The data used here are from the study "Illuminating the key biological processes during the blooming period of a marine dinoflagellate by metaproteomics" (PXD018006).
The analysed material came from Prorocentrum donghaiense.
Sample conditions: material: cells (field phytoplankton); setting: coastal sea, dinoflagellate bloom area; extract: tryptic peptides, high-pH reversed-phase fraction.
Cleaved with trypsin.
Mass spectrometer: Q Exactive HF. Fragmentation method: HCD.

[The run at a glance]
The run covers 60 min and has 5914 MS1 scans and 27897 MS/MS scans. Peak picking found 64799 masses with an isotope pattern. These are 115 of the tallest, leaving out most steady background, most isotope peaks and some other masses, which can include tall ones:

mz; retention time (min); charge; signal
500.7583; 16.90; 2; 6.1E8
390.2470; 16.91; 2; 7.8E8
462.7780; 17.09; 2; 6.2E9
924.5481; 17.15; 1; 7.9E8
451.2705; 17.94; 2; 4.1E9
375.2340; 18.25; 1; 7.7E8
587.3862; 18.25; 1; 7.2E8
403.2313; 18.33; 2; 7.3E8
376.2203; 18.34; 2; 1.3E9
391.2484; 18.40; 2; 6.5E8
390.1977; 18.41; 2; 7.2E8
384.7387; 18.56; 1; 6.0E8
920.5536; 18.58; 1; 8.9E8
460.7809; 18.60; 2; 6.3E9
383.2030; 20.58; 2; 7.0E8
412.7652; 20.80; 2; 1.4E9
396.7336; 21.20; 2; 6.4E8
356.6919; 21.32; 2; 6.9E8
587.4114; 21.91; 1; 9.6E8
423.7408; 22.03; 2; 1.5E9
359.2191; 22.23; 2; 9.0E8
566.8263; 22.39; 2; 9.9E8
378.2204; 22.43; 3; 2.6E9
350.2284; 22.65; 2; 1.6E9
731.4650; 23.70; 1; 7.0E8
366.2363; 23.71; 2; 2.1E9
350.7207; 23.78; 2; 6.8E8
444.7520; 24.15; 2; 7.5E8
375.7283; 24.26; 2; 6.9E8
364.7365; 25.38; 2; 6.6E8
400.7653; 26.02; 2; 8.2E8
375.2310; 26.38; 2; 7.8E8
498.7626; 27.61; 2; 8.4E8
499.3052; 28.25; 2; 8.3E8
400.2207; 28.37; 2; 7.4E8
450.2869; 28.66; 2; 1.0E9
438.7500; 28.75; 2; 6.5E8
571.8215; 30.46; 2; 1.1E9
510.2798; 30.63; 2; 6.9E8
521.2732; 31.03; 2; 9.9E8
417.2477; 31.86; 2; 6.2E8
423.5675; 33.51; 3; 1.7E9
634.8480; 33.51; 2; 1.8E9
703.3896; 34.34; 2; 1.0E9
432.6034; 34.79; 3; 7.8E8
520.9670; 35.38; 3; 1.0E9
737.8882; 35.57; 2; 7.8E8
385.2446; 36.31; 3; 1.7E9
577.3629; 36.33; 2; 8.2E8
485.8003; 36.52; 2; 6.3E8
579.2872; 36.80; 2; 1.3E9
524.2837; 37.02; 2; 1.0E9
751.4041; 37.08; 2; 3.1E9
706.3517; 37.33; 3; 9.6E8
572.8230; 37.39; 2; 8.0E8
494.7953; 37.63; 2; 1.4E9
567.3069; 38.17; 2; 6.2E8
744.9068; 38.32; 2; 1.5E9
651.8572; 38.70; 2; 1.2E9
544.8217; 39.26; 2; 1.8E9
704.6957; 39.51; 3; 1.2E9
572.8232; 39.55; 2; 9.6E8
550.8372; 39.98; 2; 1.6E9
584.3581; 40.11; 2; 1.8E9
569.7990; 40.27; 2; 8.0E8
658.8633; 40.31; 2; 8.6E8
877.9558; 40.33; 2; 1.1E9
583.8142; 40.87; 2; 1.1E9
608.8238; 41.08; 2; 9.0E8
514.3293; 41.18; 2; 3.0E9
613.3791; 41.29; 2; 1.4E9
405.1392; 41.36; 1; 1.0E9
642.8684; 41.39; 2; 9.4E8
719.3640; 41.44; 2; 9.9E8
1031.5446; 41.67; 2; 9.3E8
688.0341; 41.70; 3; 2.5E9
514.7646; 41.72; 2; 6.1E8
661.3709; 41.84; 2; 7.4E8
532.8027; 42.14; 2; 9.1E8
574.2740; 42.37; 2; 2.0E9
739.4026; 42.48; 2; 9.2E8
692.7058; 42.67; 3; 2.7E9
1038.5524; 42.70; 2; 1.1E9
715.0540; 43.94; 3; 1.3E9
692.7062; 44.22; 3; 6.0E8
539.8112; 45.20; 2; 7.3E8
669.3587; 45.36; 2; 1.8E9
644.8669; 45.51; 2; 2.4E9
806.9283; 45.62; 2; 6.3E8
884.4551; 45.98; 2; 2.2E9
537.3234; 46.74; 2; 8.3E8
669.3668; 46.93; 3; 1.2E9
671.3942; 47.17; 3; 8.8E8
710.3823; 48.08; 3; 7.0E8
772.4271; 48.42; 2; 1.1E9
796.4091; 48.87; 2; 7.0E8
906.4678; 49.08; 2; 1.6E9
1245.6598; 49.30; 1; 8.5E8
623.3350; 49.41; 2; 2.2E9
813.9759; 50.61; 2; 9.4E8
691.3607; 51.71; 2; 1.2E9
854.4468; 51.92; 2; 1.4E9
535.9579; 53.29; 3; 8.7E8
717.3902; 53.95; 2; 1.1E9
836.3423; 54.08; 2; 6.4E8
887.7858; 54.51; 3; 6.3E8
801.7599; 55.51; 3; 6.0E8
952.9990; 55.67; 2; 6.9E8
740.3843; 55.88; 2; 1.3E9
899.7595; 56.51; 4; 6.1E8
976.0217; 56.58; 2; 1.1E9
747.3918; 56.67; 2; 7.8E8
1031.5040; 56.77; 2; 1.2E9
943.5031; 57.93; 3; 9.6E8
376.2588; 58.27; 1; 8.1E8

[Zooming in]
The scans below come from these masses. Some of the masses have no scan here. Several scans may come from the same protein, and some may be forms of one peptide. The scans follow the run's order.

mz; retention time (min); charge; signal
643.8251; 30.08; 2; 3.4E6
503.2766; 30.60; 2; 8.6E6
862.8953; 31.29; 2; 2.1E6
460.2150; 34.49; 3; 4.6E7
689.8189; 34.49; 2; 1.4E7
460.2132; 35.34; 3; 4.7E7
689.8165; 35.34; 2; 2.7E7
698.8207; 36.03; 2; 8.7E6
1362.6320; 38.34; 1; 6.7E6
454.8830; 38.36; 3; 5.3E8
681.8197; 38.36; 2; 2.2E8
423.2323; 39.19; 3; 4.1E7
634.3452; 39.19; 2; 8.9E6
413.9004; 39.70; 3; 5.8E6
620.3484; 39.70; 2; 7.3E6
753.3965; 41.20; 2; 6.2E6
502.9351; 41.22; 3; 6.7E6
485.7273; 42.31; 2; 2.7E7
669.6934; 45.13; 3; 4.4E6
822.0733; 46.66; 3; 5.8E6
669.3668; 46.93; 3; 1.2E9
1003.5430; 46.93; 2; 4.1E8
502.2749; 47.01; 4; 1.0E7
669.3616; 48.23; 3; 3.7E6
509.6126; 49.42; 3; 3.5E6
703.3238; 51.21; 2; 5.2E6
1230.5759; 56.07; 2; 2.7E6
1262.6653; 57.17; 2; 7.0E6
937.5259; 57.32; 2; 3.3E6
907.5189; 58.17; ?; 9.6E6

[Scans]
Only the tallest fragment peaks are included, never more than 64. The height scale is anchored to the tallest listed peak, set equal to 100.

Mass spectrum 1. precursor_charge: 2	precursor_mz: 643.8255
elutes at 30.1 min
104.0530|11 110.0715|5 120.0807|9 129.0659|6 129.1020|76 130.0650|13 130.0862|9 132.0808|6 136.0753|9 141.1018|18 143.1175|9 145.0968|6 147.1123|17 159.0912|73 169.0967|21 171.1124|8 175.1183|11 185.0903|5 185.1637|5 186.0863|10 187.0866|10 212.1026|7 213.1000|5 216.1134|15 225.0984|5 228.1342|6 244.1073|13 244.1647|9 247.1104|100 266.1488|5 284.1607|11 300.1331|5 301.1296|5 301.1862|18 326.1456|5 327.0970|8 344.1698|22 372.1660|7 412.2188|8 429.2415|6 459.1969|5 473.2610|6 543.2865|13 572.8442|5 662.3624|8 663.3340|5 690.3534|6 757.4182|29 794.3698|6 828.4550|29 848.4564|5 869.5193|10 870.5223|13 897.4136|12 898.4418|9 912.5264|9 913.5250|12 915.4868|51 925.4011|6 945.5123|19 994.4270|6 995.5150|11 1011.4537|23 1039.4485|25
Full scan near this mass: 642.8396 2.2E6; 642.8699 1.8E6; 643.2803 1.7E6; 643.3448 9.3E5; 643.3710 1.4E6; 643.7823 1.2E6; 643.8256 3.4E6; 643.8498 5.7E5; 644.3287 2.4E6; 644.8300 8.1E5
Peak identities: 129.1020 -> y1-H2O; 159.0912 -> immonium W; 915.4868 -> y9; 757.4182 -> y7; 828.4550 -> y8; 344.1698 -> a4; 301.1862 -> y3; 147.1123 -> y1; 543.2865 -> y5; 284.1607 -> y3-NH3; 186.0863 -> b3; 130.0862 -> y1-NH3; 244.1647 -> y2; 412.2188 -> y4-NH3; 372.1660 -> b4; 129.0659 -> b2; 429.2415 -> y4; 459.1969 -> b5; 301.1296 -> int GGW
First choice: AGGWSALTNQGPK - 99%
From: Protein kinase domain-containing protein (PCOR1329_LOCUS25754, A0ABN9S449, Prorocentrum cordatum)

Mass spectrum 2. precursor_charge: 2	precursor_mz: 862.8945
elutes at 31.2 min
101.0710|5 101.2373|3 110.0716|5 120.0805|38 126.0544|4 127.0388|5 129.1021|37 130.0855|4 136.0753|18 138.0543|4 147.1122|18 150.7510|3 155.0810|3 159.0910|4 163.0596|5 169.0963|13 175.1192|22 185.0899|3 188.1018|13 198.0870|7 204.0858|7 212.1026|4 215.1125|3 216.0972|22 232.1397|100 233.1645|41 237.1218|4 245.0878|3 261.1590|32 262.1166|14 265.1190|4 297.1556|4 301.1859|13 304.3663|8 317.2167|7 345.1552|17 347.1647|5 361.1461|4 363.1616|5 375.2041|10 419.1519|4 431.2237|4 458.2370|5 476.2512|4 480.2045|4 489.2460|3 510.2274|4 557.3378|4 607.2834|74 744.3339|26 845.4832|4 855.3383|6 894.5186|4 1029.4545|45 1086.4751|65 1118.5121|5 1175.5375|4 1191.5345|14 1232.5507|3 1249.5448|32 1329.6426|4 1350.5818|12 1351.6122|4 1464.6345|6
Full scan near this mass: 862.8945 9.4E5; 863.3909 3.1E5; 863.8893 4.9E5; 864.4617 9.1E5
Peak identities: 232.1397 -> y2; 607.2834 -> y5; 1086.4751 -> y10; 1029.4545 -> y9; 233.1645 -> a2; 120.0805 -> immonium F; 1249.5448 -> y11; 261.1590 -> b2; 744.3339 -> y6; 216.0972 -> int NT; 175.1192 -> y1; 136.0753 -> immonium Y; 262.1166 -> int FN; 188.1018 -> int NT-CO; 1350.5818 -> y12; 375.2041 -> b3; 198.0870 -> int NT-H2O; 1464.6345 -> y13; 1118.5121 -> b10; 458.2370 -> b4-H2O; 347.1647 -> y3; 110.0716 -> immonium H; 476.2512 -> b4; 265.1190 -> int TY; 212.1026 -> int GPG; 237.1218 -> int TY-CO; 510.2274 -> y4; 215.1125 -> y2-NH3; 155.0810 -> int GP
First choice: IFNTYGPGMHPYDGR - 99%
From: UDP-glucuronate decarboxylase (PCOR1329_LOCUS77426, A0ABN9XNA1, Prorocentrum cordatum)

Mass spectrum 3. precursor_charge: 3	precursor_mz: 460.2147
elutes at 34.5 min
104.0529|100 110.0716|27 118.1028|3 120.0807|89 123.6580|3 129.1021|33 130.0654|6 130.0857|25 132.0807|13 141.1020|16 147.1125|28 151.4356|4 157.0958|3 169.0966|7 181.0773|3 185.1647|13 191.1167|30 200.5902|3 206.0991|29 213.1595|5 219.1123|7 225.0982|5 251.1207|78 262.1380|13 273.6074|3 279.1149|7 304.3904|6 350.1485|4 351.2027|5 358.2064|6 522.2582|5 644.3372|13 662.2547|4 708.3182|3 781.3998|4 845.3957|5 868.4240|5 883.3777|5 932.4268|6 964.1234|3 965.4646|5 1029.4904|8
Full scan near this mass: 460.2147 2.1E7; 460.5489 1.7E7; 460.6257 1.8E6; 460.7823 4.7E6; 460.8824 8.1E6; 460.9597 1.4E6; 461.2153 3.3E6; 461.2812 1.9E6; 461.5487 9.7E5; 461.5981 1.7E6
Peak identities: 104.0529 -> immonium M; 120.0807 -> immonium F; 251.1207 -> a2; 129.1021 -> y1-H2O; 191.1167 -> int FA-CO; 147.1125 -> y1; 110.0716 -> immonium H; 130.0857 -> y1-NH3; 141.1020 -> int AP-CO; 262.1380 -> y2; 644.3372 -> y5-CH4SO; 279.1149 -> b2; 219.1123 -> int FA; 169.0966 -> int AP; 932.4268 -> y7; 845.3957 -> y6; 522.2582 -> y4; 225.0982 -> int SH; 868.4240 -> y7-CH4SO; 781.3998 -> y6-CH4SO; 350.1485 -> b3
First choice: MFAPSHWM[Oxidation]LDK - 99%
From: 40S ribosomal protein S4 (PCOR1329_LOCUS21485, A0ABN9RRE6, Prorocentrum cordatum)

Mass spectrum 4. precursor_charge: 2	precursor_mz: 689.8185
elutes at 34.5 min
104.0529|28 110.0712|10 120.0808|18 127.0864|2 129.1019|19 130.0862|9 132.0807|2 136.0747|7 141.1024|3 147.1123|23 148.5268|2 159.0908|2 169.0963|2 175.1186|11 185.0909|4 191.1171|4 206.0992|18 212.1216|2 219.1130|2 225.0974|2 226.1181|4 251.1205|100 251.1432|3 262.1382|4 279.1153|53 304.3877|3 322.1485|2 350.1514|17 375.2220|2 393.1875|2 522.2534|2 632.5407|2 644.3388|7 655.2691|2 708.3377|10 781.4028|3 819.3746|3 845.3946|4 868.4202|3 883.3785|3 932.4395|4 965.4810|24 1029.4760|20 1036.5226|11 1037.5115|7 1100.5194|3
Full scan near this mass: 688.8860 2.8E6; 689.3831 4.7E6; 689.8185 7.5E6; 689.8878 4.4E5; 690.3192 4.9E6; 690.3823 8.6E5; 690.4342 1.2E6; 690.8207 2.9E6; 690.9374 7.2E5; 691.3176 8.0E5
The same neutral mass as scan 3, in a different charge state and at about the same time. Shared peaks include that scan's b2, b3, y1, y2, y4, y6 and y7.
Peak identities: 251.1205 -> a2; 279.1153 -> b2; 104.0529 -> immonium M; 965.4810 -> y8-CH4SO; 147.1123 -> y1; 1029.4760 -> y8; 129.1019 -> y1-H2O; 120.0808 -> immonium F; 350.1514 -> b3; 1036.5226 -> y9-CH4SO; 110.0712 -> immonium H; 708.3377 -> y5; 130.0862 -> y1-NH3; 644.3388 -> y5-CH4SO; 932.4395 -> y7; 845.3946 -> y6; 262.1382 -> y2; 185.0909 -> int PS; 191.1171 -> int FA-CO; 141.1024 -> int AP-CO; 1100.5194 -> y9; 219.1130 -> int FA; 522.2534 -> y4; 375.2220 -> y3; 322.1485 -> int PSH; 169.0963 -> int AP; 393.1875 -> int APSH; 159.0908 -> immonium W; 225.0974 -> int SH
First choice: MFAPSHWM[Oxidation]LDK - 99%
From: 40S ribosomal protein S4 (PCOR1329_LOCUS21485, A0ABN9RRE6, Prorocentrum cordatum)

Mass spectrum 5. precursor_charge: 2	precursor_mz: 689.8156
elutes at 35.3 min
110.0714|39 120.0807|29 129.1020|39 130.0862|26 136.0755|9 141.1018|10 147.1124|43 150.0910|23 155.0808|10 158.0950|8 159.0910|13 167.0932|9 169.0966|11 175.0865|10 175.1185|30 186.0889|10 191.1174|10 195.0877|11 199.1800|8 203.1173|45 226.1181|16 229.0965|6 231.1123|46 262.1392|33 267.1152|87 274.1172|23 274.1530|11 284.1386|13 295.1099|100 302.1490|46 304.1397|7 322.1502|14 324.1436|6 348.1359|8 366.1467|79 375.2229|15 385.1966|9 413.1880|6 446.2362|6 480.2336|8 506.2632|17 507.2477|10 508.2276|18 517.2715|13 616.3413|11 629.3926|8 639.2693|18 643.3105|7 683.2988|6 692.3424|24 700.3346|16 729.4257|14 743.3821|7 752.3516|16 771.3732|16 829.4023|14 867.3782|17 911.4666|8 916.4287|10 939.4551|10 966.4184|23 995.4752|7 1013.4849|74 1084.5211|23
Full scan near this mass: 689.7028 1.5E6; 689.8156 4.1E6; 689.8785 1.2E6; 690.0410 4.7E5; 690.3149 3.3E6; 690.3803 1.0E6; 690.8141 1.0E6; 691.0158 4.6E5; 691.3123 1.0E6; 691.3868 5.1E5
The same precursor as scan 4. A modification may sit on another residue here, which would move the fragments between the two sites. Recurring here: scan 4's y1, y2 and y3.
Peak identities: 295.1099 -> b2; 267.1152 -> a2; 366.1467 -> b3; 1013.4849 -> y8; 231.1123 -> b2-CH4SO; 302.1490 -> b3-CH4SO; 147.1124 -> y1; 129.1020 -> y1-H2O; 110.0714 -> immonium H; 262.1392 -> y2; 120.0807 -> immonium F; 130.0862 -> y1-NH3; 692.3424 -> y5; 1084.5211 -> y9; 508.2276 -> int PSHW; 639.2693 -> int PSHWM; 506.2632 -> y4; 752.3516 -> int PSHWML; 375.2229 -> y3; 829.4023 -> y6; 322.1502 -> int PSH; 159.0910 -> immonium W; 169.0966 -> int AP; 141.1018 -> int AP-CO; 916.4287 -> y7; 507.2477 -> y8^2+; 348.1359 -> b3-H2O; 304.1397 -> int PSH-H2O; 995.4752 -> y8-H2O; 324.1436 -> int HW
First choice: M[Oxidation]FAPSHWMLDK - 99%
From: 40S ribosomal protein S4 (PCOR1329_LOCUS21485, A0ABN9RRE6, Prorocentrum cordatum)

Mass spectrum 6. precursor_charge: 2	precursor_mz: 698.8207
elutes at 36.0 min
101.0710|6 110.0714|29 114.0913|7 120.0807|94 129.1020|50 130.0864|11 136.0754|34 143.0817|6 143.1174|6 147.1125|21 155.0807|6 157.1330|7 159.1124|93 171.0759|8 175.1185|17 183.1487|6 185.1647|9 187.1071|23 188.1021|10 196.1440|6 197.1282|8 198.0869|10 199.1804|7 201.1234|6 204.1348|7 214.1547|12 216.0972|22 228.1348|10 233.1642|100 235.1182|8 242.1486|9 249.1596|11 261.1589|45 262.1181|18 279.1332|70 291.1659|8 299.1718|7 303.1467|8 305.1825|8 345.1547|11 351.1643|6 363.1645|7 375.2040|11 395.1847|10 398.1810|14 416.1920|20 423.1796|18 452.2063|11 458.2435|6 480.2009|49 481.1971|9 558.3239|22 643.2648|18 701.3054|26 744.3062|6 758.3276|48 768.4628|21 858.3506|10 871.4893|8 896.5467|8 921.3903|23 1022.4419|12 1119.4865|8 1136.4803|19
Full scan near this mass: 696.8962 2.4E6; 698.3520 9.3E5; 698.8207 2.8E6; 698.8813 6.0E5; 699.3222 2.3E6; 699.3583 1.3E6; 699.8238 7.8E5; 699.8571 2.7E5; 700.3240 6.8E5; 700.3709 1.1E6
Against scan 2, the neutral mass is about 328.15 Da lighter. Recurring here: scan 2's b2 and b3. Moved by the same mass: that scan's y5 to 279.1332 (y2 here), y6 to 416.1920 (y3 here), y9 to 701.3054 (y6 here), y10 to 758.3276 (y7 here), y11 to 921.3903 (y8 here).
Peak identities: 233.1642 -> a2; 120.0807 -> immonium F; 279.1332 -> y2; 758.3276 -> y7; 261.1589 -> b2; 136.0754 -> immonium Y; 110.0714 -> immonium H; 701.3054 -> y6; 921.3903 -> y8; 216.0972 -> int NT; 416.1920 -> y3; 1136.4803 -> y10; 262.1181 -> int FN; 423.1796 -> int PGMH; 398.1810 -> y3-H2O; 1022.4419 -> y9; 345.1547 -> int FNT-H2O; 375.2040 -> b3; 198.0869 -> int NT-H2O; 188.1021 -> int NT-CO; 235.1182 -> int HP; 363.1645 -> int FNT; 458.2435 -> b4-H2O; 155.0807 -> int GP
First choice: IFNTYGPGMHPY - 99%
From: UDP-glucuronate decarboxylase (PCOR1329_LOCUS77426, A0ABN9XNA1, Prorocentrum cordatum)

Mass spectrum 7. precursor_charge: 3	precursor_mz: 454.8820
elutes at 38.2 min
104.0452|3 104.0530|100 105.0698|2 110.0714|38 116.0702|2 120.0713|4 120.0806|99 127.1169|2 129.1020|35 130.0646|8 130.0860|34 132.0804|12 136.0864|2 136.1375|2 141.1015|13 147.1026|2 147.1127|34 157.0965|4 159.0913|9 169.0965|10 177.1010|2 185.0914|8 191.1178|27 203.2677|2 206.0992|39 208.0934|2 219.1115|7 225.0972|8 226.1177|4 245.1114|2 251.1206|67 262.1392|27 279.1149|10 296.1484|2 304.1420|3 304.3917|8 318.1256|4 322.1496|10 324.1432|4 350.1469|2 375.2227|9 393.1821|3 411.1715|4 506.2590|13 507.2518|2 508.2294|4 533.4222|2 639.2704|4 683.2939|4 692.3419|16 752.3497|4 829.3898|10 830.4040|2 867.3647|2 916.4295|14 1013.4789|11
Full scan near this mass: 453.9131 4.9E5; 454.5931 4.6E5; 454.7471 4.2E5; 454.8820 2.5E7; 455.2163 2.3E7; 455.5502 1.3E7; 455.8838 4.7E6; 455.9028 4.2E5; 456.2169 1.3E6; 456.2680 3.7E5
Relative to scan 5, the neutral mass is about 15.99 Da lighter. Shared peaks include that scan's y2, y3, y4, y5, y6, y7, y8 and y8^2+. Moved by the same mass: scan 5's b2 to 279.1149, b3 to 350.1469.
Peak identities: 104.0530 -> immonium M; 120.0806 -> immonium F; 251.1206 -> a2; 110.0714 -> immonium H; 129.1020 -> y1-H2O; 130.0860 -> y1-NH3; 147.1127 -> y1; 262.1392 -> y2; 191.1178 -> int FA-CO; 692.3419 -> y5; 916.4295 -> y7; 506.2590 -> y4; 141.1015 -> int AP-CO; 1013.4789 -> y8; 322.1496 -> int PSH; 829.3898 -> y6; 169.0965 -> int AP; 279.1149 -> b2; 159.0913 -> immonium W; 375.2227 -> y3; 185.0914 -> int PS; 225.0972 -> int SH; 219.1115 -> int FA; 157.0965 -> int PS-CO; 752.3497 -> int PSHWML; 639.2704 -> int PSHWM; 324.1432 -> int HW; 318.1256 -> int WM; 508.2294 -> int PSHW; 245.1114 -> y2-NH3; 507.2518 -> y8^2+; 350.1469 -> b3; 296.1484 -> int HW-CO
First choice: MFAPSHWMLDK - 99%
From: 40S ribosomal protein S4 (PCOR1329_LOCUS21485, A0ABN9RRE6, Prorocentrum cordatum)

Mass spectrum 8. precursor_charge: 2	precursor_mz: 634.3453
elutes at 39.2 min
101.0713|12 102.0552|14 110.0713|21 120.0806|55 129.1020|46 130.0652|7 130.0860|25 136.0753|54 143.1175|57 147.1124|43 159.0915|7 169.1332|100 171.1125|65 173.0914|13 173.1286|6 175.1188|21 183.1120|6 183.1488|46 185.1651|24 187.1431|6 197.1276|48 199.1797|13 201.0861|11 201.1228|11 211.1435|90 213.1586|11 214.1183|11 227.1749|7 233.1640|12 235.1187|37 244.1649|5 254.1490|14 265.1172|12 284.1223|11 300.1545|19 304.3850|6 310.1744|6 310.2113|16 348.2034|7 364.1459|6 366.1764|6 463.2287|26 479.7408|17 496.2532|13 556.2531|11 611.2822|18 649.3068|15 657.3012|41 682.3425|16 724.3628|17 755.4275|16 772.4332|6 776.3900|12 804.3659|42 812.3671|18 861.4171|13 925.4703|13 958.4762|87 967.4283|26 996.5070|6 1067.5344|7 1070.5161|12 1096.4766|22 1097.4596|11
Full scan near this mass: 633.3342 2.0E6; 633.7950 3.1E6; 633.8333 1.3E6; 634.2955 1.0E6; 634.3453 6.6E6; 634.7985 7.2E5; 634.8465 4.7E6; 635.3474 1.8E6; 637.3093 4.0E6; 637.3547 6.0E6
Peak identities: 211.1435 -> b2; 958.4762 -> y7; 136.0753 -> immonium Y; 183.1488 -> a2; 129.1020 -> y1-H2O; 147.1124 -> y1; 463.2287 -> int PHIN[Deamidated]; 130.0860 -> y1-NH3; 110.0713 -> immonium H; 812.3671 -> int PHIN[Deamidated]WY; 611.2822 -> y4; 724.3628 -> y5; 479.7408 -> y7^2+; 310.2113 -> b3; 649.3068 -> int PHIN[Deamidated]W; 861.4171 -> y6; 496.2532 -> y3; 159.0915 -> immonium W; 348.2034 -> int PHI; 310.1744 -> y2; 366.1764 -> int HIN[Deamidated]; 772.4332 -> b7
First choice: IPVPHIN[Deamidated]WYK - 99%
From: Thioredoxin-like fold domain-containing protein (PCOR1329_LOCUS45604, A0ABN9U7R1, Prorocentrum cordatum)

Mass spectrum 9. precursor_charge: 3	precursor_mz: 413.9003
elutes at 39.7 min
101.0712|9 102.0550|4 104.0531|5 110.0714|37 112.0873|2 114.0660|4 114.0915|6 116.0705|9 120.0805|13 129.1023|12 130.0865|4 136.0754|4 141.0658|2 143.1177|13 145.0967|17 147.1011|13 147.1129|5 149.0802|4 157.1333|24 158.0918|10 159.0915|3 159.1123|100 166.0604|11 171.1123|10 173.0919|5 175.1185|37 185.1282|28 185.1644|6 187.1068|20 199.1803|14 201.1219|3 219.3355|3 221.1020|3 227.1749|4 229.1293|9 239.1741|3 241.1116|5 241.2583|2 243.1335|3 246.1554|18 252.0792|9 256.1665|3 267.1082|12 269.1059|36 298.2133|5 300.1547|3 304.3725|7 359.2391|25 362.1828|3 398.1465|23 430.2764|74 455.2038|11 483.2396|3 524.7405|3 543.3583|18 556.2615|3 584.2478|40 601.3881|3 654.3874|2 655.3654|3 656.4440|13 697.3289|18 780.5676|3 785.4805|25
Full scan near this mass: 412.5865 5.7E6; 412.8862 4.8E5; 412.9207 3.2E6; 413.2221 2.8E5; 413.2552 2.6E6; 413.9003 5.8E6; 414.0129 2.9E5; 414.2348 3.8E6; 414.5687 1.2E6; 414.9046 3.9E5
Peak identities: 159.1123 -> a2; 430.2764 -> y4; 584.2478 -> b5; 175.1185 -> y1; 110.0714 -> immonium H; 269.1059 -> int MH; 185.1282 -> int IA; 785.4805 -> y7; 359.2391 -> y3; 157.1333 -> int IA-CO; 398.1465 -> int MHE; 187.1068 -> b2; 246.1554 -> y2; 697.3289 -> b6; 543.3583 -> y5; 199.1803 -> int II-CO; 656.4440 -> y6; 267.1082 -> int HE; 455.2038 -> b4; 158.0918 -> y1-NH3; 229.1293 -> y2-NH3; 104.0531 -> immonium M; 241.1116 -> int MH-CO; 298.2133 -> int IIA; 102.0550 -> immonium E; 227.1749 -> int II; 243.1335 -> int EI; 256.1665 -> int ALA; 112.0873 -> immonium R-NH3
First choice: SVMHEIIALAR - 99%
From: 2-dehydropantoate 2-reductase (PCOR1329_LOCUS125, A0ABN9P6B1, Prorocentrum cordatum)

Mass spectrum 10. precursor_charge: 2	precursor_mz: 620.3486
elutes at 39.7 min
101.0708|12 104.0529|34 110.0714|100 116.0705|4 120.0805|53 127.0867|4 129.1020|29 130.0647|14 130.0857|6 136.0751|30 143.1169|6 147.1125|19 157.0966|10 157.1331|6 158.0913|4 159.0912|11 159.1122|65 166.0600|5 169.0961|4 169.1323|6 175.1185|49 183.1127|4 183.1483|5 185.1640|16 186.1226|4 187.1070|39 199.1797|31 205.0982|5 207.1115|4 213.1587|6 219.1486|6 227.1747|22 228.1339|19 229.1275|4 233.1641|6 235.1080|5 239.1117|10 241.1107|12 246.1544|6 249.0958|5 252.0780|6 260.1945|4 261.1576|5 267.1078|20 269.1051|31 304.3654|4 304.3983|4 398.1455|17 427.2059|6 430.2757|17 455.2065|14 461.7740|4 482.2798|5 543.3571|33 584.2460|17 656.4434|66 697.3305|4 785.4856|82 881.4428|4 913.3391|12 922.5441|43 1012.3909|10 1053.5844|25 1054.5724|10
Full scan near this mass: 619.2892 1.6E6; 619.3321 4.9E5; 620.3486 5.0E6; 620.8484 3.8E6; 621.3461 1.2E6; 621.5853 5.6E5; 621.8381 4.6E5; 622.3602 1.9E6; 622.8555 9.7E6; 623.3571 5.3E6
Same neutral mass as scan 9, at another charge and at about the same time. Shared peaks include scan 9's b5, b6, y1, y2, y4, y5, y6 and y7.
Peak identities: 110.0714 -> immonium H; 785.4856 -> y7; 656.4434 -> y6; 159.1122 -> a2; 175.1185 -> y1; 922.5441 -> y8; 187.1070 -> b2; 104.0529 -> immonium M; 543.3571 -> y5; 269.1051 -> int MH; 199.1797 -> int II-CO; 1053.5844 -> y9; 227.1747 -> int II; 267.1078 -> int HE; 430.2757 -> y4; 584.2460 -> b5; 398.1455 -> int MHE; 455.2065 -> b4; 241.1107 -> int MH-CO; 239.1117 -> int HE-CO; 246.1544 -> y2; 249.0958 -> int HE-H2O; 461.7740 -> y8^2+; 169.0961 -> b2-H2O; 229.1275 -> y2-NH3; 697.3305 -> b6; 158.0913 -> y1-NH3
First choice: SVMHEIIALAR - 99%
From: 2-dehydropantoate 2-reductase (PCOR1329_LOCUS125, A0ABN9P6B1, Prorocentrum cordatum)

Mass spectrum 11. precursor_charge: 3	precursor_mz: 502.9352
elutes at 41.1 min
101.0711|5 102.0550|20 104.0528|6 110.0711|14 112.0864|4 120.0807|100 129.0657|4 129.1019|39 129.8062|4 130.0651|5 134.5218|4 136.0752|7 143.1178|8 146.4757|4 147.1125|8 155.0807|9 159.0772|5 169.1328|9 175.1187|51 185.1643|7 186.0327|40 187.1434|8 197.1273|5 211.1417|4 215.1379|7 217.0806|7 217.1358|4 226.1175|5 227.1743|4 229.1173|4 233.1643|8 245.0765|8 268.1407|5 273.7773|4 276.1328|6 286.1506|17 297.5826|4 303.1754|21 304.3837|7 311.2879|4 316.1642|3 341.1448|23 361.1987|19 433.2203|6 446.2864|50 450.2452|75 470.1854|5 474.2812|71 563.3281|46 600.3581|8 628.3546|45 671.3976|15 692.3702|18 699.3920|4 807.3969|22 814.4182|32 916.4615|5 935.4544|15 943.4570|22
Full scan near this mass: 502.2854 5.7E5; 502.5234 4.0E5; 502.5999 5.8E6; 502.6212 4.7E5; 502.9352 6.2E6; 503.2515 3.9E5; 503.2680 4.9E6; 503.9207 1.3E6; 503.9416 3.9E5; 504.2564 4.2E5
Peak identities: 120.0807 -> immonium F; 450.2452 -> y3; 474.2812 -> b4; 175.1187 -> y1; 446.2864 -> a4; 563.3281 -> y4; 628.3546 -> b6; 814.4182 -> b8; 341.1448 -> int PGAD; 807.3969 -> y6; 943.4570 -> b9; 303.1754 -> y2; 102.0550 -> immonium E; 361.1987 -> b3; 692.3702 -> y5; 286.1506 -> y2-NH3; 671.3976 -> a7; 935.4544 -> y8; 155.0807 -> int PG; 245.0765 -> int DE; 600.3581 -> a6; 217.0806 -> int DE-CO; 276.1328 -> int FQ; 433.2203 -> y3-NH3; 101.0711 -> immonium Q; 226.1175 -> int PGA; 470.1854 -> int PGADE; 699.3920 -> b7; 112.0864 -> immonium R-NH3; 211.1417 -> int LP; 129.0657 -> int GA
First choice: RFGLPGADELFQR isolated at M+1 - 99%
From: Clathrin heavy chain (PCOR1329_LOCUS22680, A0ABN9RQ16, Prorocentrum cordatum)

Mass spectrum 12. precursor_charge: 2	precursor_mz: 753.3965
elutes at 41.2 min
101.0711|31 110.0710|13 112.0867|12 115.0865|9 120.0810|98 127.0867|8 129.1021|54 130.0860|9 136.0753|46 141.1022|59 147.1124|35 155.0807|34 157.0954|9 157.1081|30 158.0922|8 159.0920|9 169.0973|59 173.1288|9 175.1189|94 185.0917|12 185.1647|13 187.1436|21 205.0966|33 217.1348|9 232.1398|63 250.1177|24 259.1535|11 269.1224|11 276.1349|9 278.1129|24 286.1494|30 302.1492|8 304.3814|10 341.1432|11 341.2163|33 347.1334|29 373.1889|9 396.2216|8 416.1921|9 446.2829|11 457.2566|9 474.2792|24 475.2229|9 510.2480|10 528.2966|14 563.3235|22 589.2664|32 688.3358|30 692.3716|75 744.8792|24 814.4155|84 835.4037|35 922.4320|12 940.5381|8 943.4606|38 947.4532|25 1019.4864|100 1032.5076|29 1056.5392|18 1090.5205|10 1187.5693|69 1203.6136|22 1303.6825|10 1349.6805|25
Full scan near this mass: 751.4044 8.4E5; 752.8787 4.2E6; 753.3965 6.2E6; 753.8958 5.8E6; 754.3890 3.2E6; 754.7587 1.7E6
Peak identities: 120.0810 -> immonium F; 175.1189 -> y1; 814.4155 -> b8; 692.3716 -> y5; 943.4606 -> b9; 101.0711 -> immonium Q; 286.1494 -> y2-NH3; 157.1081 -> y1-H2O; 1032.5076 -> y9; 1349.6805 -> y12; 744.8792 -> p-NH3^2+; 474.2792 -> b4; 1203.6136 -> b11; 563.3235 -> y4; 1056.5392 -> b10; 112.0867 -> immonium R-NH3; 446.2829 -> a4; 341.1432 -> int PGAD; 457.2566 -> b4-NH3; 158.0922 -> y1-NH3
First choice: RFGLPGADELFQR - 99%
From: Clathrin heavy chain (PCOR1329_LOCUS22680, A0ABN9RQ16, Prorocentrum cordatum)

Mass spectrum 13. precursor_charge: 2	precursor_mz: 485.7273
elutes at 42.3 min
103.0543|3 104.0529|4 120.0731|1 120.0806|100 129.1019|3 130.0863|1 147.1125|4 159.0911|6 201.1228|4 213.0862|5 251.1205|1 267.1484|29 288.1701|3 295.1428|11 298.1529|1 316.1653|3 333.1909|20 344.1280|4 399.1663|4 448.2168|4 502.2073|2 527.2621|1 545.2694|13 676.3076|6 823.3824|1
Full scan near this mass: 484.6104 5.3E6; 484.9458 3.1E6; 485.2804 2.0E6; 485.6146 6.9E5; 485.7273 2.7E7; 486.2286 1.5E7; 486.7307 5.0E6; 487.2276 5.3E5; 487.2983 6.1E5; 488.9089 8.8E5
Peak identities: 120.0806 -> immonium F; 267.1484 -> a2; 333.1909 -> y2; 545.2694 -> y4; 295.1428 -> b2; 676.3076 -> y5; 159.0911 -> immonium W; 213.0862 -> int PD; 104.0529 -> immonium M; 147.1125 -> y1; 344.1280 -> int MPD; 399.1663 -> int PDW; 448.2168 -> y3; 129.1019 -> y1-H2O; 316.1653 -> y2-NH3; 130.0863 -> y1-NH3; 527.2621 -> y4-H2O; 823.3824 -> y6
First choice: FFMPDWK - 99%
From: Uncharacterized protein (PCOR1329_LOCUS26427, A0ABN9S4G5, Prorocentrum cordatum)

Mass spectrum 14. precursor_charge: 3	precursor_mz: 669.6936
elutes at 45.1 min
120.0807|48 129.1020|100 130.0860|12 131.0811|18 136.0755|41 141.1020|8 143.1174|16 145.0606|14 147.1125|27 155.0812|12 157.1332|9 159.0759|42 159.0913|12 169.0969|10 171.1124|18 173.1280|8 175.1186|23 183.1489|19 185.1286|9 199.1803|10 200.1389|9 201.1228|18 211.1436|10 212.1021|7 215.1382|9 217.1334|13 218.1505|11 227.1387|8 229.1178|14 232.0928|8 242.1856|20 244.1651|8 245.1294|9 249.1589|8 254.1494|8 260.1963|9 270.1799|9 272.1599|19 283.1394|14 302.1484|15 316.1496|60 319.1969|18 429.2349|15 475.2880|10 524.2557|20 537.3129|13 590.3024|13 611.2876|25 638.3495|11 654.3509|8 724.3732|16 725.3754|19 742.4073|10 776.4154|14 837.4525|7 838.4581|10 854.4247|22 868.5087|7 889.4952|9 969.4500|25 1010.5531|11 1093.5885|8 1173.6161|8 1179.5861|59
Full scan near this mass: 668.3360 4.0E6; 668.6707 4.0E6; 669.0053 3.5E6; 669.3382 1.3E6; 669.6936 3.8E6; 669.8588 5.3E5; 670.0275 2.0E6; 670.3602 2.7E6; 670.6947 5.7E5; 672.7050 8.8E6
Peak identities: 129.1020 -> y1-H2O; 316.1496 -> int LSD; 1179.5861 -> y11; 159.0759 -> b2; 136.0755 -> immonium Y; 147.1125 -> y1; 969.4500 -> y9; 854.4247 -> y8; 272.1599 -> b3; 319.1969 -> y3; 131.0811 -> a2; 201.1228 -> y2-NH3; 429.2349 -> int LSDL; 590.3024 -> y11^2+; 130.0860 -> y1-NH3; 638.3495 -> y6; 218.1505 -> y2; 475.2880 -> y5; 200.1389 -> y2-H2O; 254.1494 -> b3-H2O; 654.3509 -> y12^2+; 244.1651 -> a3
First choice: TGLSDLLKPLN[Deamidated]SEYGVTAK - 99%
From: Photosystem I reaction center subunit IX (PCOR1329_LOCUS72479, A0ABN9X4G8, Prorocentrum cordatum)

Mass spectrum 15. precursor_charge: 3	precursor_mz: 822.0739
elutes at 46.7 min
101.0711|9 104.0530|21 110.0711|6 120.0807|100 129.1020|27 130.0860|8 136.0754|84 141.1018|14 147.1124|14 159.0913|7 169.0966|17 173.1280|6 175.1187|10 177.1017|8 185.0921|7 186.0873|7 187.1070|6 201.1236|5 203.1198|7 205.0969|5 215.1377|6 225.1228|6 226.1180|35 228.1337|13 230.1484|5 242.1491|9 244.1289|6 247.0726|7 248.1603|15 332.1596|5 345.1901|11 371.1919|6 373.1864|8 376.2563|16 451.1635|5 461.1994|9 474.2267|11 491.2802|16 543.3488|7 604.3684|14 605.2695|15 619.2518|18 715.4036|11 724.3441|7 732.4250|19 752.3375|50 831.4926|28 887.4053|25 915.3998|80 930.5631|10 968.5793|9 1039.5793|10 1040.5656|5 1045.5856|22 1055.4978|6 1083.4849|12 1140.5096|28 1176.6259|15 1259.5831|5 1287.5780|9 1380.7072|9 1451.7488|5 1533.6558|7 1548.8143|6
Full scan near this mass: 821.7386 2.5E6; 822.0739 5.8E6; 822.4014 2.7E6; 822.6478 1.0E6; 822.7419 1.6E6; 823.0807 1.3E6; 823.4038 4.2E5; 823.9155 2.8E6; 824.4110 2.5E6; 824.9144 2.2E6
Peak identities: 120.0807 -> immonium F; 136.0754 -> immonium Y; 915.3998 -> b7; 752.3375 -> b6; 226.1180 -> int PAG; 1140.5096 -> b10; 831.4926 -> y7; 129.1020 -> y1-H2O; 887.4053 -> a7; 1045.5856 -> y9; 104.0530 -> immonium M; 732.4250 -> y6; 619.2518 -> int PAGFMD; 169.0966 -> int PA; 376.2563 -> y3; 491.2802 -> y4; 605.2695 -> b5; 1176.6259 -> y10; 248.1603 -> y2; 147.1124 -> y1; 141.1018 -> int PA-CO; 604.3684 -> y5; 228.1337 -> int VQ; 1083.4849 -> b9; 715.4036 -> y6-NH3; 474.2267 -> b4; 930.5631 -> y8; 1287.5780 -> b11; 101.0711 -> immonium Q; 1380.7072 -> y12; 242.1491 -> int QI; 373.1864 -> int PAGF; 130.0860 -> y1-NH3; 177.1017 -> int GF-CO; 724.3441 -> a6; 247.0726 -> int DM; 1533.6558 -> b13; 1055.4978 -> a9; 244.1289 -> int DK; 1548.8143 -> y14; 205.0969 -> int GF; 230.1484 -> y2-H2O; 1451.7488 -> y13; 451.1635 -> int GFMD; 1259.5831 -> a11; 332.1596 -> int YPA
First choice: TRTDMFYPAGFMDVVQIDKTK isolated at M+1 - 99%
From: 40S ribosomal protein S4 (PCOR1329_LOCUS21485, A0ABN9RRE6, Prorocentrum cordatum)

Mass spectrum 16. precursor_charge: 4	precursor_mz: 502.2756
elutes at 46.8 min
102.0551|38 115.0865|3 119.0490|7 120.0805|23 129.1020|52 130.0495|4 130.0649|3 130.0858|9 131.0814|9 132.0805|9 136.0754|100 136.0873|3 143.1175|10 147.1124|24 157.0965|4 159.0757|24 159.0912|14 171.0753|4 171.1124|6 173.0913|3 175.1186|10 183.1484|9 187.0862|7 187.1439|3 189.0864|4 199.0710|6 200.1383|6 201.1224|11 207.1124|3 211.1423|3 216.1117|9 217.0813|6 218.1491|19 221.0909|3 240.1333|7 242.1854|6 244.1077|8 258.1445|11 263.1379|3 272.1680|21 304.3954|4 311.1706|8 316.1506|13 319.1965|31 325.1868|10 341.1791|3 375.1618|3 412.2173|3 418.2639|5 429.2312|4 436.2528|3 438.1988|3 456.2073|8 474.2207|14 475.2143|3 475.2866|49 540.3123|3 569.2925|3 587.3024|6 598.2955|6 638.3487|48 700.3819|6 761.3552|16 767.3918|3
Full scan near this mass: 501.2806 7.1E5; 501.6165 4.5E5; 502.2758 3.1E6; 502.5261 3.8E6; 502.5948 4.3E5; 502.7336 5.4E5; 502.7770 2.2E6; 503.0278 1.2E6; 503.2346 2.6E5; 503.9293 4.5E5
Compared with scan 14, the neutral mass is about 0.99 Da lighter. Recurring here: scan 14's b2, y1, y2, y3, y5 and y6.
Peak identities: 136.0754 -> immonium Y; 129.1020 -> y1-H2O; 475.2866 -> y5; 638.3487 -> y6; 102.0551 -> immonium E; 319.1965 -> y3; 159.0757 -> b2; 147.1124 -> y1; 218.1491 -> y2; 474.2207 -> b5; 316.1506 -> int LSD; 201.1224 -> y2-NH3; 258.1445 -> int GLS; 325.1868 -> int PLN; 143.1175 -> int GL-CO; 183.1484 -> int PL-CO; 130.0858 -> y1-NH3; 131.0814 -> a2; 456.2073 -> b5-H2O; 240.1333 -> int GLS-H2O; 171.1124 -> int GL; 700.3819 -> b7; 200.1383 -> y2-H2O; 242.1854 -> int LK; 217.0813 -> int SE; 199.0710 -> int SE-H2O; 587.3024 -> b6; 418.2639 -> y4; 189.0864 -> int SE-CO; 429.2312 -> int LSDL; 157.0965 -> int GV; 569.2925 -> b6-H2O; 211.1423 -> int PL; 173.0913 -> int TA; 221.0909 -> int YG; 341.1791 -> b4-H2O; 412.2173 -> int PLNS; 767.3918 -> y7
First choice: TGLSDLLKPLNSEYGVTAK - 99%
From: Photosystem I reaction center subunit IX (PCOR1329_LOCUS72479, A0ABN9X4G8, Prorocentrum cordatum)

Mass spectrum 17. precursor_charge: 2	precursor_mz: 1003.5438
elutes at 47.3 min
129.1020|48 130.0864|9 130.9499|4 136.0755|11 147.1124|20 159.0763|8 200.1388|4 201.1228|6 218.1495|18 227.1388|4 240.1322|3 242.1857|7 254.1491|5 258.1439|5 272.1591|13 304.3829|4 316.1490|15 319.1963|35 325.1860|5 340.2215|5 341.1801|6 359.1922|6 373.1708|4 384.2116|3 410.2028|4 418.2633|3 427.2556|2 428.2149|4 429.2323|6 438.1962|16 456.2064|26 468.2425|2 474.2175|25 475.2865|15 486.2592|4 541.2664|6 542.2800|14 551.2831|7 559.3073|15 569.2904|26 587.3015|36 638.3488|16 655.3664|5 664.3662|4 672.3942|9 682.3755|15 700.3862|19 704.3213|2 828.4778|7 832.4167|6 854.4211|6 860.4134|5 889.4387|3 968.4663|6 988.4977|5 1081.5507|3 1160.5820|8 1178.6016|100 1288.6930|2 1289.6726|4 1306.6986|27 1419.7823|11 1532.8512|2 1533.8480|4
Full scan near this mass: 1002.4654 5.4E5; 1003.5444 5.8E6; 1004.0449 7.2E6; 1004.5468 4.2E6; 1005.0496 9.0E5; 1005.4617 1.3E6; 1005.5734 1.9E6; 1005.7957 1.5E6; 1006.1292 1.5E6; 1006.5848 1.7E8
The same neutral mass as scan 16, in a different charge state and at about the same time. Shared peaks include that scan's b6, b7, y1, y2, y3, y4, y5 and y6.
Peak identities: 1178.6016 -> y11; 129.1020 -> y1-H2O; 587.3015 -> b6; 319.1963 -> y3; 1306.6986 -> y12; 569.2904 -> b6-H2O; 456.2064 -> b5-H2O; 474.2175 -> b5; 147.1124 -> y1; 700.3862 -> b7; 218.1495 -> y2; 638.3488 -> y6; 682.3755 -> b7-H2O; 559.3073 -> a6; 475.2865 -> y5; 316.1490 -> int LSD; 272.1591 -> b3; 1419.7823 -> y13; 136.0755 -> immonium Y; 130.0864 -> y1-NH3; 672.3942 -> a7; 159.0763 -> b2; 1160.5820 -> y11-H2O; 242.1857 -> int LK; 828.4778 -> b8; 968.4663 -> y9; 201.1228 -> y2-NH3; 429.2323 -> int LSDL; 359.1922 -> b4; 341.1801 -> b4-H2O; 854.4211 -> y8; 258.1439 -> int GLS; 325.1860 -> int PLN; 254.1491 -> b3-H2O; 200.1388 -> y2-H2O; 373.1708 -> int GLSD; 1533.8480 -> y14 isotope; 1289.6726 -> y12-NH3; 240.1322 -> int GLS-H2O; 1081.5507 -> y10; 418.2633 -> y4; 704.3213 -> int PLNSEY; 1288.6930 -> y12-H2O; 1532.8512 -> y14
First choice: TGLSDLLKPLNSEYGVTAK - 99%
From: Photosystem I reaction center subunit IX (PCOR1329_LOCUS72479, A0ABN9X4G8, Prorocentrum cordatum)

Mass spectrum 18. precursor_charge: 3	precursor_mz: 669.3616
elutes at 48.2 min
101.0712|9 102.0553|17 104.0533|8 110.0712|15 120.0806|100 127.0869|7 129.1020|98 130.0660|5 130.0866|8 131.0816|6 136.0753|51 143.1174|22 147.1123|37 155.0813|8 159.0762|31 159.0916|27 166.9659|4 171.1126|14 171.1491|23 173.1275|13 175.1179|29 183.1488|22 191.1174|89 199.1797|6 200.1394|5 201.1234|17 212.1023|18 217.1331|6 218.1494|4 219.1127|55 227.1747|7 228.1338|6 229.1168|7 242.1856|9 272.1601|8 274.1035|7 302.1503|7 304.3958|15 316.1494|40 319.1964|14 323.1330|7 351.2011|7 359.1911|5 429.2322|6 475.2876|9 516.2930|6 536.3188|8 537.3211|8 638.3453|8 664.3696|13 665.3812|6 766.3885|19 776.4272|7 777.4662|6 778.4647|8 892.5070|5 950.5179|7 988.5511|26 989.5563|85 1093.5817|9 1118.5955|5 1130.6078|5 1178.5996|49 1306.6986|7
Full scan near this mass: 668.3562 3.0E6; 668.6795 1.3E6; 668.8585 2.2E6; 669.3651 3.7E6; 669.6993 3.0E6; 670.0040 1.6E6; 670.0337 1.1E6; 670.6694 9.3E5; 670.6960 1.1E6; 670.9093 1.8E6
The same neutral mass as scan 17, in a different charge state. Shared peaks include scan 17's b4, y1, y2, y3, y5, y6, y11 and y12.
Peak identities: 129.1020 -> y1-H2O; 136.0753 -> immonium Y; 1178.5996 -> y11; 316.1494 -> int LSD; 147.1123 -> y1; 159.0762 -> b2; 201.1234 -> y2-NH3; 102.0553 -> immonium E; 319.1964 -> y3; 475.2876 -> y5; 638.3453 -> y6; 130.0866 -> y1-NH3; 272.1601 -> b3; 1306.6986 -> y12; 429.2322 -> int LSDL; 131.0816 -> a2; 200.1394 -> y2-H2O; 359.1911 -> b4; 218.1494 -> y2
First choice: TGLSDLLKPLNSEYGVTAK - 99%
From: Photosystem I reaction center subunit IX (PCOR1329_LOCUS72479, A0ABN9X4G8, Prorocentrum cordatum)

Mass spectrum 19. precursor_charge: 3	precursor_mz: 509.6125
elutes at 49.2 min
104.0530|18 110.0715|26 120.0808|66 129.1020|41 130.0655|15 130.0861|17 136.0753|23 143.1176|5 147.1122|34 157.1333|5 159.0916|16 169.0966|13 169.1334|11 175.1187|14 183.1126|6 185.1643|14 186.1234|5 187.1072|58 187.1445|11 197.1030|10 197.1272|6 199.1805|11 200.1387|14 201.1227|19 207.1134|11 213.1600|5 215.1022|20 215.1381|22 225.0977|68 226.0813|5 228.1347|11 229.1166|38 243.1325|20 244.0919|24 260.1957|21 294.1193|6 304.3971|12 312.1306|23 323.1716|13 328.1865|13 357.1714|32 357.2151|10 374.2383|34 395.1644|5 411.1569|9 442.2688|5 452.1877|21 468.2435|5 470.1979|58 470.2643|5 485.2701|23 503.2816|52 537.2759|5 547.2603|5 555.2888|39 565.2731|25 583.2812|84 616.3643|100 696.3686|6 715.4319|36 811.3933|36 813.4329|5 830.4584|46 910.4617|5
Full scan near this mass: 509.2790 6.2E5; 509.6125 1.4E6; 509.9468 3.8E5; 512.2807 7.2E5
Peak identities: 616.3643 -> y5; 583.2812 -> b6; 225.0977 -> b2; 470.1979 -> b5; 187.1072 -> int DV-CO; 503.2816 -> y4; 830.4584 -> y7; 129.1020 -> y1-H2O; 555.2888 -> a6; 229.1166 -> int LD; 811.3933 -> b8; 715.4319 -> y6; 147.1122 -> y1; 374.2383 -> y3; 110.0715 -> immonium H; 565.2731 -> b6-H2O; 244.0919 -> int EN; 312.1306 -> b3; 485.2701 -> y4-H2O; 215.1381 -> int LE-CO; 452.1877 -> b5-H2O; 260.1957 -> y2; 215.1022 -> int DV; 243.1325 -> int LE; 201.1227 -> int LD-CO; 130.0861 -> y1-NH3; 200.1387 -> int NL-CO; 185.1643 -> int VL-CO; 328.1865 -> int LDV; 228.1347 -> int NL; 197.1030 -> a2; 357.2151 -> y3-NH3; 294.1193 -> b3-H2O; 696.3686 -> b7; 213.1600 -> int VL; 910.4617 -> b9; 226.0813 -> int EN-H2O; 395.1644 -> b4-H2O; 813.4329 -> y7-NH3
First choice: SHSTGILDVLENLK isolated at M+1 - 99%
From: Uncharacterized protein (PCOR1329_LOCUS51242, A0ABN9USC6, Prorocentrum cordatum)

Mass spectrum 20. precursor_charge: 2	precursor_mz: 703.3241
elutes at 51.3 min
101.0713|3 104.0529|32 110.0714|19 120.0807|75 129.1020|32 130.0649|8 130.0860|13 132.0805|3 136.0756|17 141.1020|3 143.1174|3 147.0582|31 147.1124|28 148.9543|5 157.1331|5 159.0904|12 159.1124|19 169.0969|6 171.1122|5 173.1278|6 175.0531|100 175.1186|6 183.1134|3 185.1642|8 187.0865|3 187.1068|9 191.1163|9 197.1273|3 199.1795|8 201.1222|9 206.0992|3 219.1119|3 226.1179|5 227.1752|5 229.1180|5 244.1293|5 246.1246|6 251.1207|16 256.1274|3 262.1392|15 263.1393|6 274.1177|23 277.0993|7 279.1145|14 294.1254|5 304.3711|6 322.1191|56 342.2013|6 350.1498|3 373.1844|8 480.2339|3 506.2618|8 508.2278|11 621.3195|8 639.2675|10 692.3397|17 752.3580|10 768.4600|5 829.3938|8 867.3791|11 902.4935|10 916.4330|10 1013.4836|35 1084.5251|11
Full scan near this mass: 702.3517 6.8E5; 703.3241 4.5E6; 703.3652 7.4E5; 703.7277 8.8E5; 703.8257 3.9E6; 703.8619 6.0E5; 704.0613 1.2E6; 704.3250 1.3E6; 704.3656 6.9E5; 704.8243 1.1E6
Relative to scan 7, this peptide measures about 43.01 Da heavier. Shared peaks include that scan's y1, y2, y4, y5, y6, y7 and y8. Moved by the same mass: that scan's b2 to 322.1191.
Peak identities: 175.0531 -> b1; 120.0807 -> immonium F; 322.1191 -> b2; 1013.4836 -> y8; 104.0529 -> immonium M; 129.1020 -> y1-H2O; 147.0582 -> a1; 147.1124 -> y1; 110.0714 -> immonium H; 692.3397 -> y5; 262.1392 -> y2; 130.0860 -> y1-NH3; 159.0904 -> immonium W; 508.2278 -> int PSHW; 1084.5251 -> y9; 639.2675 -> int PSHWM; 916.4330 -> y7; 191.1163 -> int FA-CO; 201.1222 -> int LD-CO; 829.3938 -> y6; 506.2618 -> y4; 169.0969 -> int AP; 229.1180 -> int LD; 294.1254 -> a2; 244.1293 -> y2-H2O; 219.1119 -> int FA; 256.1274 -> int APS; 141.1020 -> int AP-CO
First choice: [Carbamyl]-MFAPSHWMLDK - 90%
From: 40S ribosomal protein S4 (PCOR1329_LOCUS21485, A0ABN9RRE6, Prorocentrum cordatum)

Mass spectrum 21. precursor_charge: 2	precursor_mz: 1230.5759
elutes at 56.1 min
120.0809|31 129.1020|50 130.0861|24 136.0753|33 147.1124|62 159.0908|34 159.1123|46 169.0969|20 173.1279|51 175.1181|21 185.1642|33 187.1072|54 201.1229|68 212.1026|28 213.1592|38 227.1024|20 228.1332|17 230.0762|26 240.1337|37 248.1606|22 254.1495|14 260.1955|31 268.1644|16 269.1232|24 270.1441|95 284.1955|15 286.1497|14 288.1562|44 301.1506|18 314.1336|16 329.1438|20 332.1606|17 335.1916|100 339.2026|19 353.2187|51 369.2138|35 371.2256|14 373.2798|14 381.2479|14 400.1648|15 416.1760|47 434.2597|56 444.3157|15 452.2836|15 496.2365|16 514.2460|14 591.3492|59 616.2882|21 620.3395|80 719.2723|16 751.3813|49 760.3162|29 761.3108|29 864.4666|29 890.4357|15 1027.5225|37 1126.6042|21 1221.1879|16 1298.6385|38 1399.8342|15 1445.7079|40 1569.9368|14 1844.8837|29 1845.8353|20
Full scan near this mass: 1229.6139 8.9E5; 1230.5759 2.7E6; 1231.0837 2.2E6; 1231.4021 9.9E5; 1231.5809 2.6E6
Peak identities: 335.1916 -> y3; 270.1441 -> b3-H2O; 620.3395 -> y5; 201.1229 -> b2; 147.1124 -> y1; 434.2597 -> y4; 187.1072 -> int SV; 173.1279 -> a2; 129.1020 -> y1-H2O; 751.3813 -> y6; 416.1760 -> int SVND; 159.1123 -> int SV-CO; 288.1562 -> b3; 1445.7079 -> y12; 1298.6385 -> y11; 1027.5225 -> y8; 369.2138 -> b4-H2O; 159.0908 -> immonium W; 136.0753 -> immonium Y; 120.0809 -> immonium F; 864.4666 -> y7; 1844.8837 -> y16; 212.1026 -> int PN; 230.0762 -> int ND; 269.1232 -> int PNG; 130.0861 -> y1-NH3; 248.1606 -> y2; 616.2882 -> b6; 1126.6042 -> y9; 329.1438 -> int VND; 169.0969 -> int SV-H2O; 301.1506 -> int SVN; 400.1648 -> int PNGM
First choice: SLSVNDPNGMFGDVYLMWVSTK - 99%
From: Thioredoxin-like fold domain-containing protein (PCOR1329_LOCUS45604, A0ABN9U7R1, Prorocentrum cordatum)

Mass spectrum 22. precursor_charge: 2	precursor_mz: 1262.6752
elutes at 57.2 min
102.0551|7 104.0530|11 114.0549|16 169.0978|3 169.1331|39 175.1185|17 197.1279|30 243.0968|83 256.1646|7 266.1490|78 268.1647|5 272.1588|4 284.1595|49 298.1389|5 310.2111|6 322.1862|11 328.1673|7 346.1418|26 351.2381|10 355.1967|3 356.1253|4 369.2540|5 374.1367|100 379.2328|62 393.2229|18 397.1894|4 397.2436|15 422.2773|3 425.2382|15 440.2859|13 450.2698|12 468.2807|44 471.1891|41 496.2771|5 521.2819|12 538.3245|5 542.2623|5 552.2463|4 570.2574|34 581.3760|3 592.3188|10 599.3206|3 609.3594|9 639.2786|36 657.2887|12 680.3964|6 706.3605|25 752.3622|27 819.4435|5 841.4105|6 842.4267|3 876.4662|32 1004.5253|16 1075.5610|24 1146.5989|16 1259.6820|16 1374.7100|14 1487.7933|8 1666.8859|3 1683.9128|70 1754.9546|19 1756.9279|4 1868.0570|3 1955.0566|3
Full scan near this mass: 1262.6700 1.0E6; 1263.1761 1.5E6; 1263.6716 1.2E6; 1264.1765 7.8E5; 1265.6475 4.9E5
Peak identities: no ion series assigned
First choice: not identified

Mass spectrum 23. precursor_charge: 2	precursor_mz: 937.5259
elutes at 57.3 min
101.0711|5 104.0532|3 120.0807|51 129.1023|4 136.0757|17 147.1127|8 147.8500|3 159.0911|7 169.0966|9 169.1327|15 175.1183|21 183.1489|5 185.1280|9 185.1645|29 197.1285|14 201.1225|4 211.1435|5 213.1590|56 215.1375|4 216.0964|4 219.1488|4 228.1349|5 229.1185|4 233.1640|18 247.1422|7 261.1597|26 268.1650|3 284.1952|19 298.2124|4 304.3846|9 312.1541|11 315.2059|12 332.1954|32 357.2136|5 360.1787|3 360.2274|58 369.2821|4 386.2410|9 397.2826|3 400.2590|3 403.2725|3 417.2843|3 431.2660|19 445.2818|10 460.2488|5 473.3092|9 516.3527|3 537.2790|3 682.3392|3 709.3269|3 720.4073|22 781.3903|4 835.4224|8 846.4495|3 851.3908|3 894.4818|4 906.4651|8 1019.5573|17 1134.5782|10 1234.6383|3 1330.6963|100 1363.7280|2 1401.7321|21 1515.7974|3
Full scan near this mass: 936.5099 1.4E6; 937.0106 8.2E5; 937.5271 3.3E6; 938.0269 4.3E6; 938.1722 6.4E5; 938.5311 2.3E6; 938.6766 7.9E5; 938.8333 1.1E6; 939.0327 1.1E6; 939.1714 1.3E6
Peak identities: 1330.6963 -> y12; 360.2274 -> b3; 213.1590 -> b2; 120.0807 -> immonium F; 332.1954 -> int FLA; 185.1645 -> a2; 261.1597 -> int FL; 720.4073 -> y6; 1401.7321 -> y13; 175.1183 -> y1; 284.1952 -> int LGI; 431.2660 -> int VFLA; 233.1640 -> int FL-CO; 1019.5573 -> y9; 169.1327 -> int PV-CO; 197.1285 -> int PV; 312.1541 -> int PVD; 1134.5782 -> y10; 185.1280 -> int LA; 169.0966 -> int AP; 473.3092 -> b4; 835.4224 -> y7; 906.4651 -> y8; 247.1422 -> int VF; 460.2488 -> y4; 219.1488 -> int VF-CO; 229.1185 -> int DL; 201.1225 -> int DL-CO; 268.1650 -> int APV
First choice: LVFLAPVDLADFLGIDR - 99%
From: Uncharacterized protein (PCOR1329_LOCUS77887, A0ABN9XR47, Prorocentrum cordatum)

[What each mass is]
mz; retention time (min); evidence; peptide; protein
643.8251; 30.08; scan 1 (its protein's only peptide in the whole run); AGGWSALTNQGPK; Protein kinase domain-containing protein (A0ABN9S449) (rests on one peptide)
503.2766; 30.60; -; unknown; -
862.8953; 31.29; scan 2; IFNTYGPGMHPYDGR; UDP-glucuronate decarboxylase (A0ABN9XNA1)
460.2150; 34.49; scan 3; MFAPSHWM[Oxidation]LDK; 40S ribosomal protein S4 (A0ABN9RRE6)
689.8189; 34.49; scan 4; MFAPSHWM[Oxidation]LDK; 40S ribosomal protein S4 (A0ABN9RRE6)
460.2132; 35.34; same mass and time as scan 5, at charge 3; M[Oxidation]FAPSHWMLDK; 40S ribosomal protein S4 (A0ABN9RRE6)
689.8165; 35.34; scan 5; M[Oxidation]FAPSHWMLDK; 40S ribosomal protein S4 (A0ABN9RRE6)
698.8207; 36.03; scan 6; IFNTYGPGMHPY; UDP-glucuronate decarboxylase (A0ABN9XNA1)
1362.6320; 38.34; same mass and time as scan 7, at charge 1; MFAPSHWMLDK; 40S ribosomal protein S4 (A0ABN9RRE6)
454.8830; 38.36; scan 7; MFAPSHWMLDK; 40S ribosomal protein S4 (A0ABN9RRE6)
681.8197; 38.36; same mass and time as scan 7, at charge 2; MFAPSHWMLDK; 40S ribosomal protein S4 (A0ABN9RRE6)
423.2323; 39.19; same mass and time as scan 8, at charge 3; IPVPHIN[Deamidated]WYK; Thioredoxin-like fold domain-containing protein (A0ABN9U7R1)
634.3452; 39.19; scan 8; IPVPHIN[Deamidated]WYK; Thioredoxin-like fold domain-containing protein (A0ABN9U7R1)
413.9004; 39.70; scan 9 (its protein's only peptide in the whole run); SVMHEIIALAR; 2-dehydropantoate 2-reductase (A0ABN9P6B1) (rests on one peptide)
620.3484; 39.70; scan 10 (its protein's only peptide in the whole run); SVMHEIIALAR; 2-dehydropantoate 2-reductase (A0ABN9P6B1) (rests on one peptide)
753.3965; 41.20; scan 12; RFGLPGADELFQR; Clathrin heavy chain (A0ABN9RQ16)
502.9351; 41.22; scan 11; RFGLPGADELFQR isolated at M+1; Clathrin heavy chain (A0ABN9RQ16)
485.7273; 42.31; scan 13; FFMPDWK; Uncharacterized protein (A0ABN9S4G5)
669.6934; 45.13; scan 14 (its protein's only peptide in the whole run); TGLSDLLKPLN[Deamidated]SEYGVTAK; Photosystem I reaction center subunit IX (A0ABN9X4G8) (rests on one peptide)
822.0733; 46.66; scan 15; TRTDMFYPAGFMDVVQIDKTK isolated at M+1; 40S ribosomal protein S4 (A0ABN9RRE6)
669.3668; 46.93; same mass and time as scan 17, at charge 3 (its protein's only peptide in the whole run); TGLSDLLKPLNSEYGVTAK; Photosystem I reaction center subunit IX (A0ABN9X4G8) (rests on one peptide)
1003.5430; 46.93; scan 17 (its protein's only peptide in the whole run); TGLSDLLKPLNSEYGVTAK; Photosystem I reaction center subunit IX (A0ABN9X4G8) (rests on one peptide)
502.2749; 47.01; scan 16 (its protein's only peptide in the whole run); TGLSDLLKPLNSEYGVTAK; Photosystem I reaction center subunit IX (A0ABN9X4G8) (rests on one peptide)
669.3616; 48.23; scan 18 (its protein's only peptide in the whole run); TGLSDLLKPLNSEYGVTAK; Photosystem I reaction center subunit IX (A0ABN9X4G8) (rests on one peptide)
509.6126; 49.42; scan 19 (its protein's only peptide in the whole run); SHSTGILDVLENLK isolated at M+1; Uncharacterized protein (A0ABN9USC6) (rests on one peptide)
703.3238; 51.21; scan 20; [Carbamyl]-MFAPSHWMLDK; 40S ribosomal protein S4 (A0ABN9RRE6)
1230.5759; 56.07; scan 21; SLSVNDPNGMFGDVYLMWVSTK; Thioredoxin-like fold domain-containing protein (A0ABN9U7R1)
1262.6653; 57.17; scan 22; unknown; -
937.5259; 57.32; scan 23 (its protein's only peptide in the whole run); LVFLAPVDLADFLGIDR; Uncharacterized protein (A0ABN9XR47) (rests on one peptide)
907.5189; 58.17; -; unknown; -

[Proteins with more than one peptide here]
- Scans 2 and 6: 2 peptides of UDP-glucuronate decarboxylase (PCOR1329_LOCUS77426, A0ABN9XNA1, Prorocentrum cordatum). These scans cover residues 238-252 of its 399 residues.
- Scans 3, 4, 5, 7, 15 and 20: 2 peptides of 40S ribosomal protein S4 (PCOR1329_LOCUS21485, A0ABN9RRE6, Prorocentrum cordatum). These scans cover residues 12-22 and 76-96 of its 258 residues.
- Scans 8 and 21: 2 peptides of Thioredoxin-like fold domain-containing protein (PCOR1329_LOCUS45604, A0ABN9U7R1, Prorocentrum cordatum). These scans cover residues 215-236 and 331-340 of its 370 residues.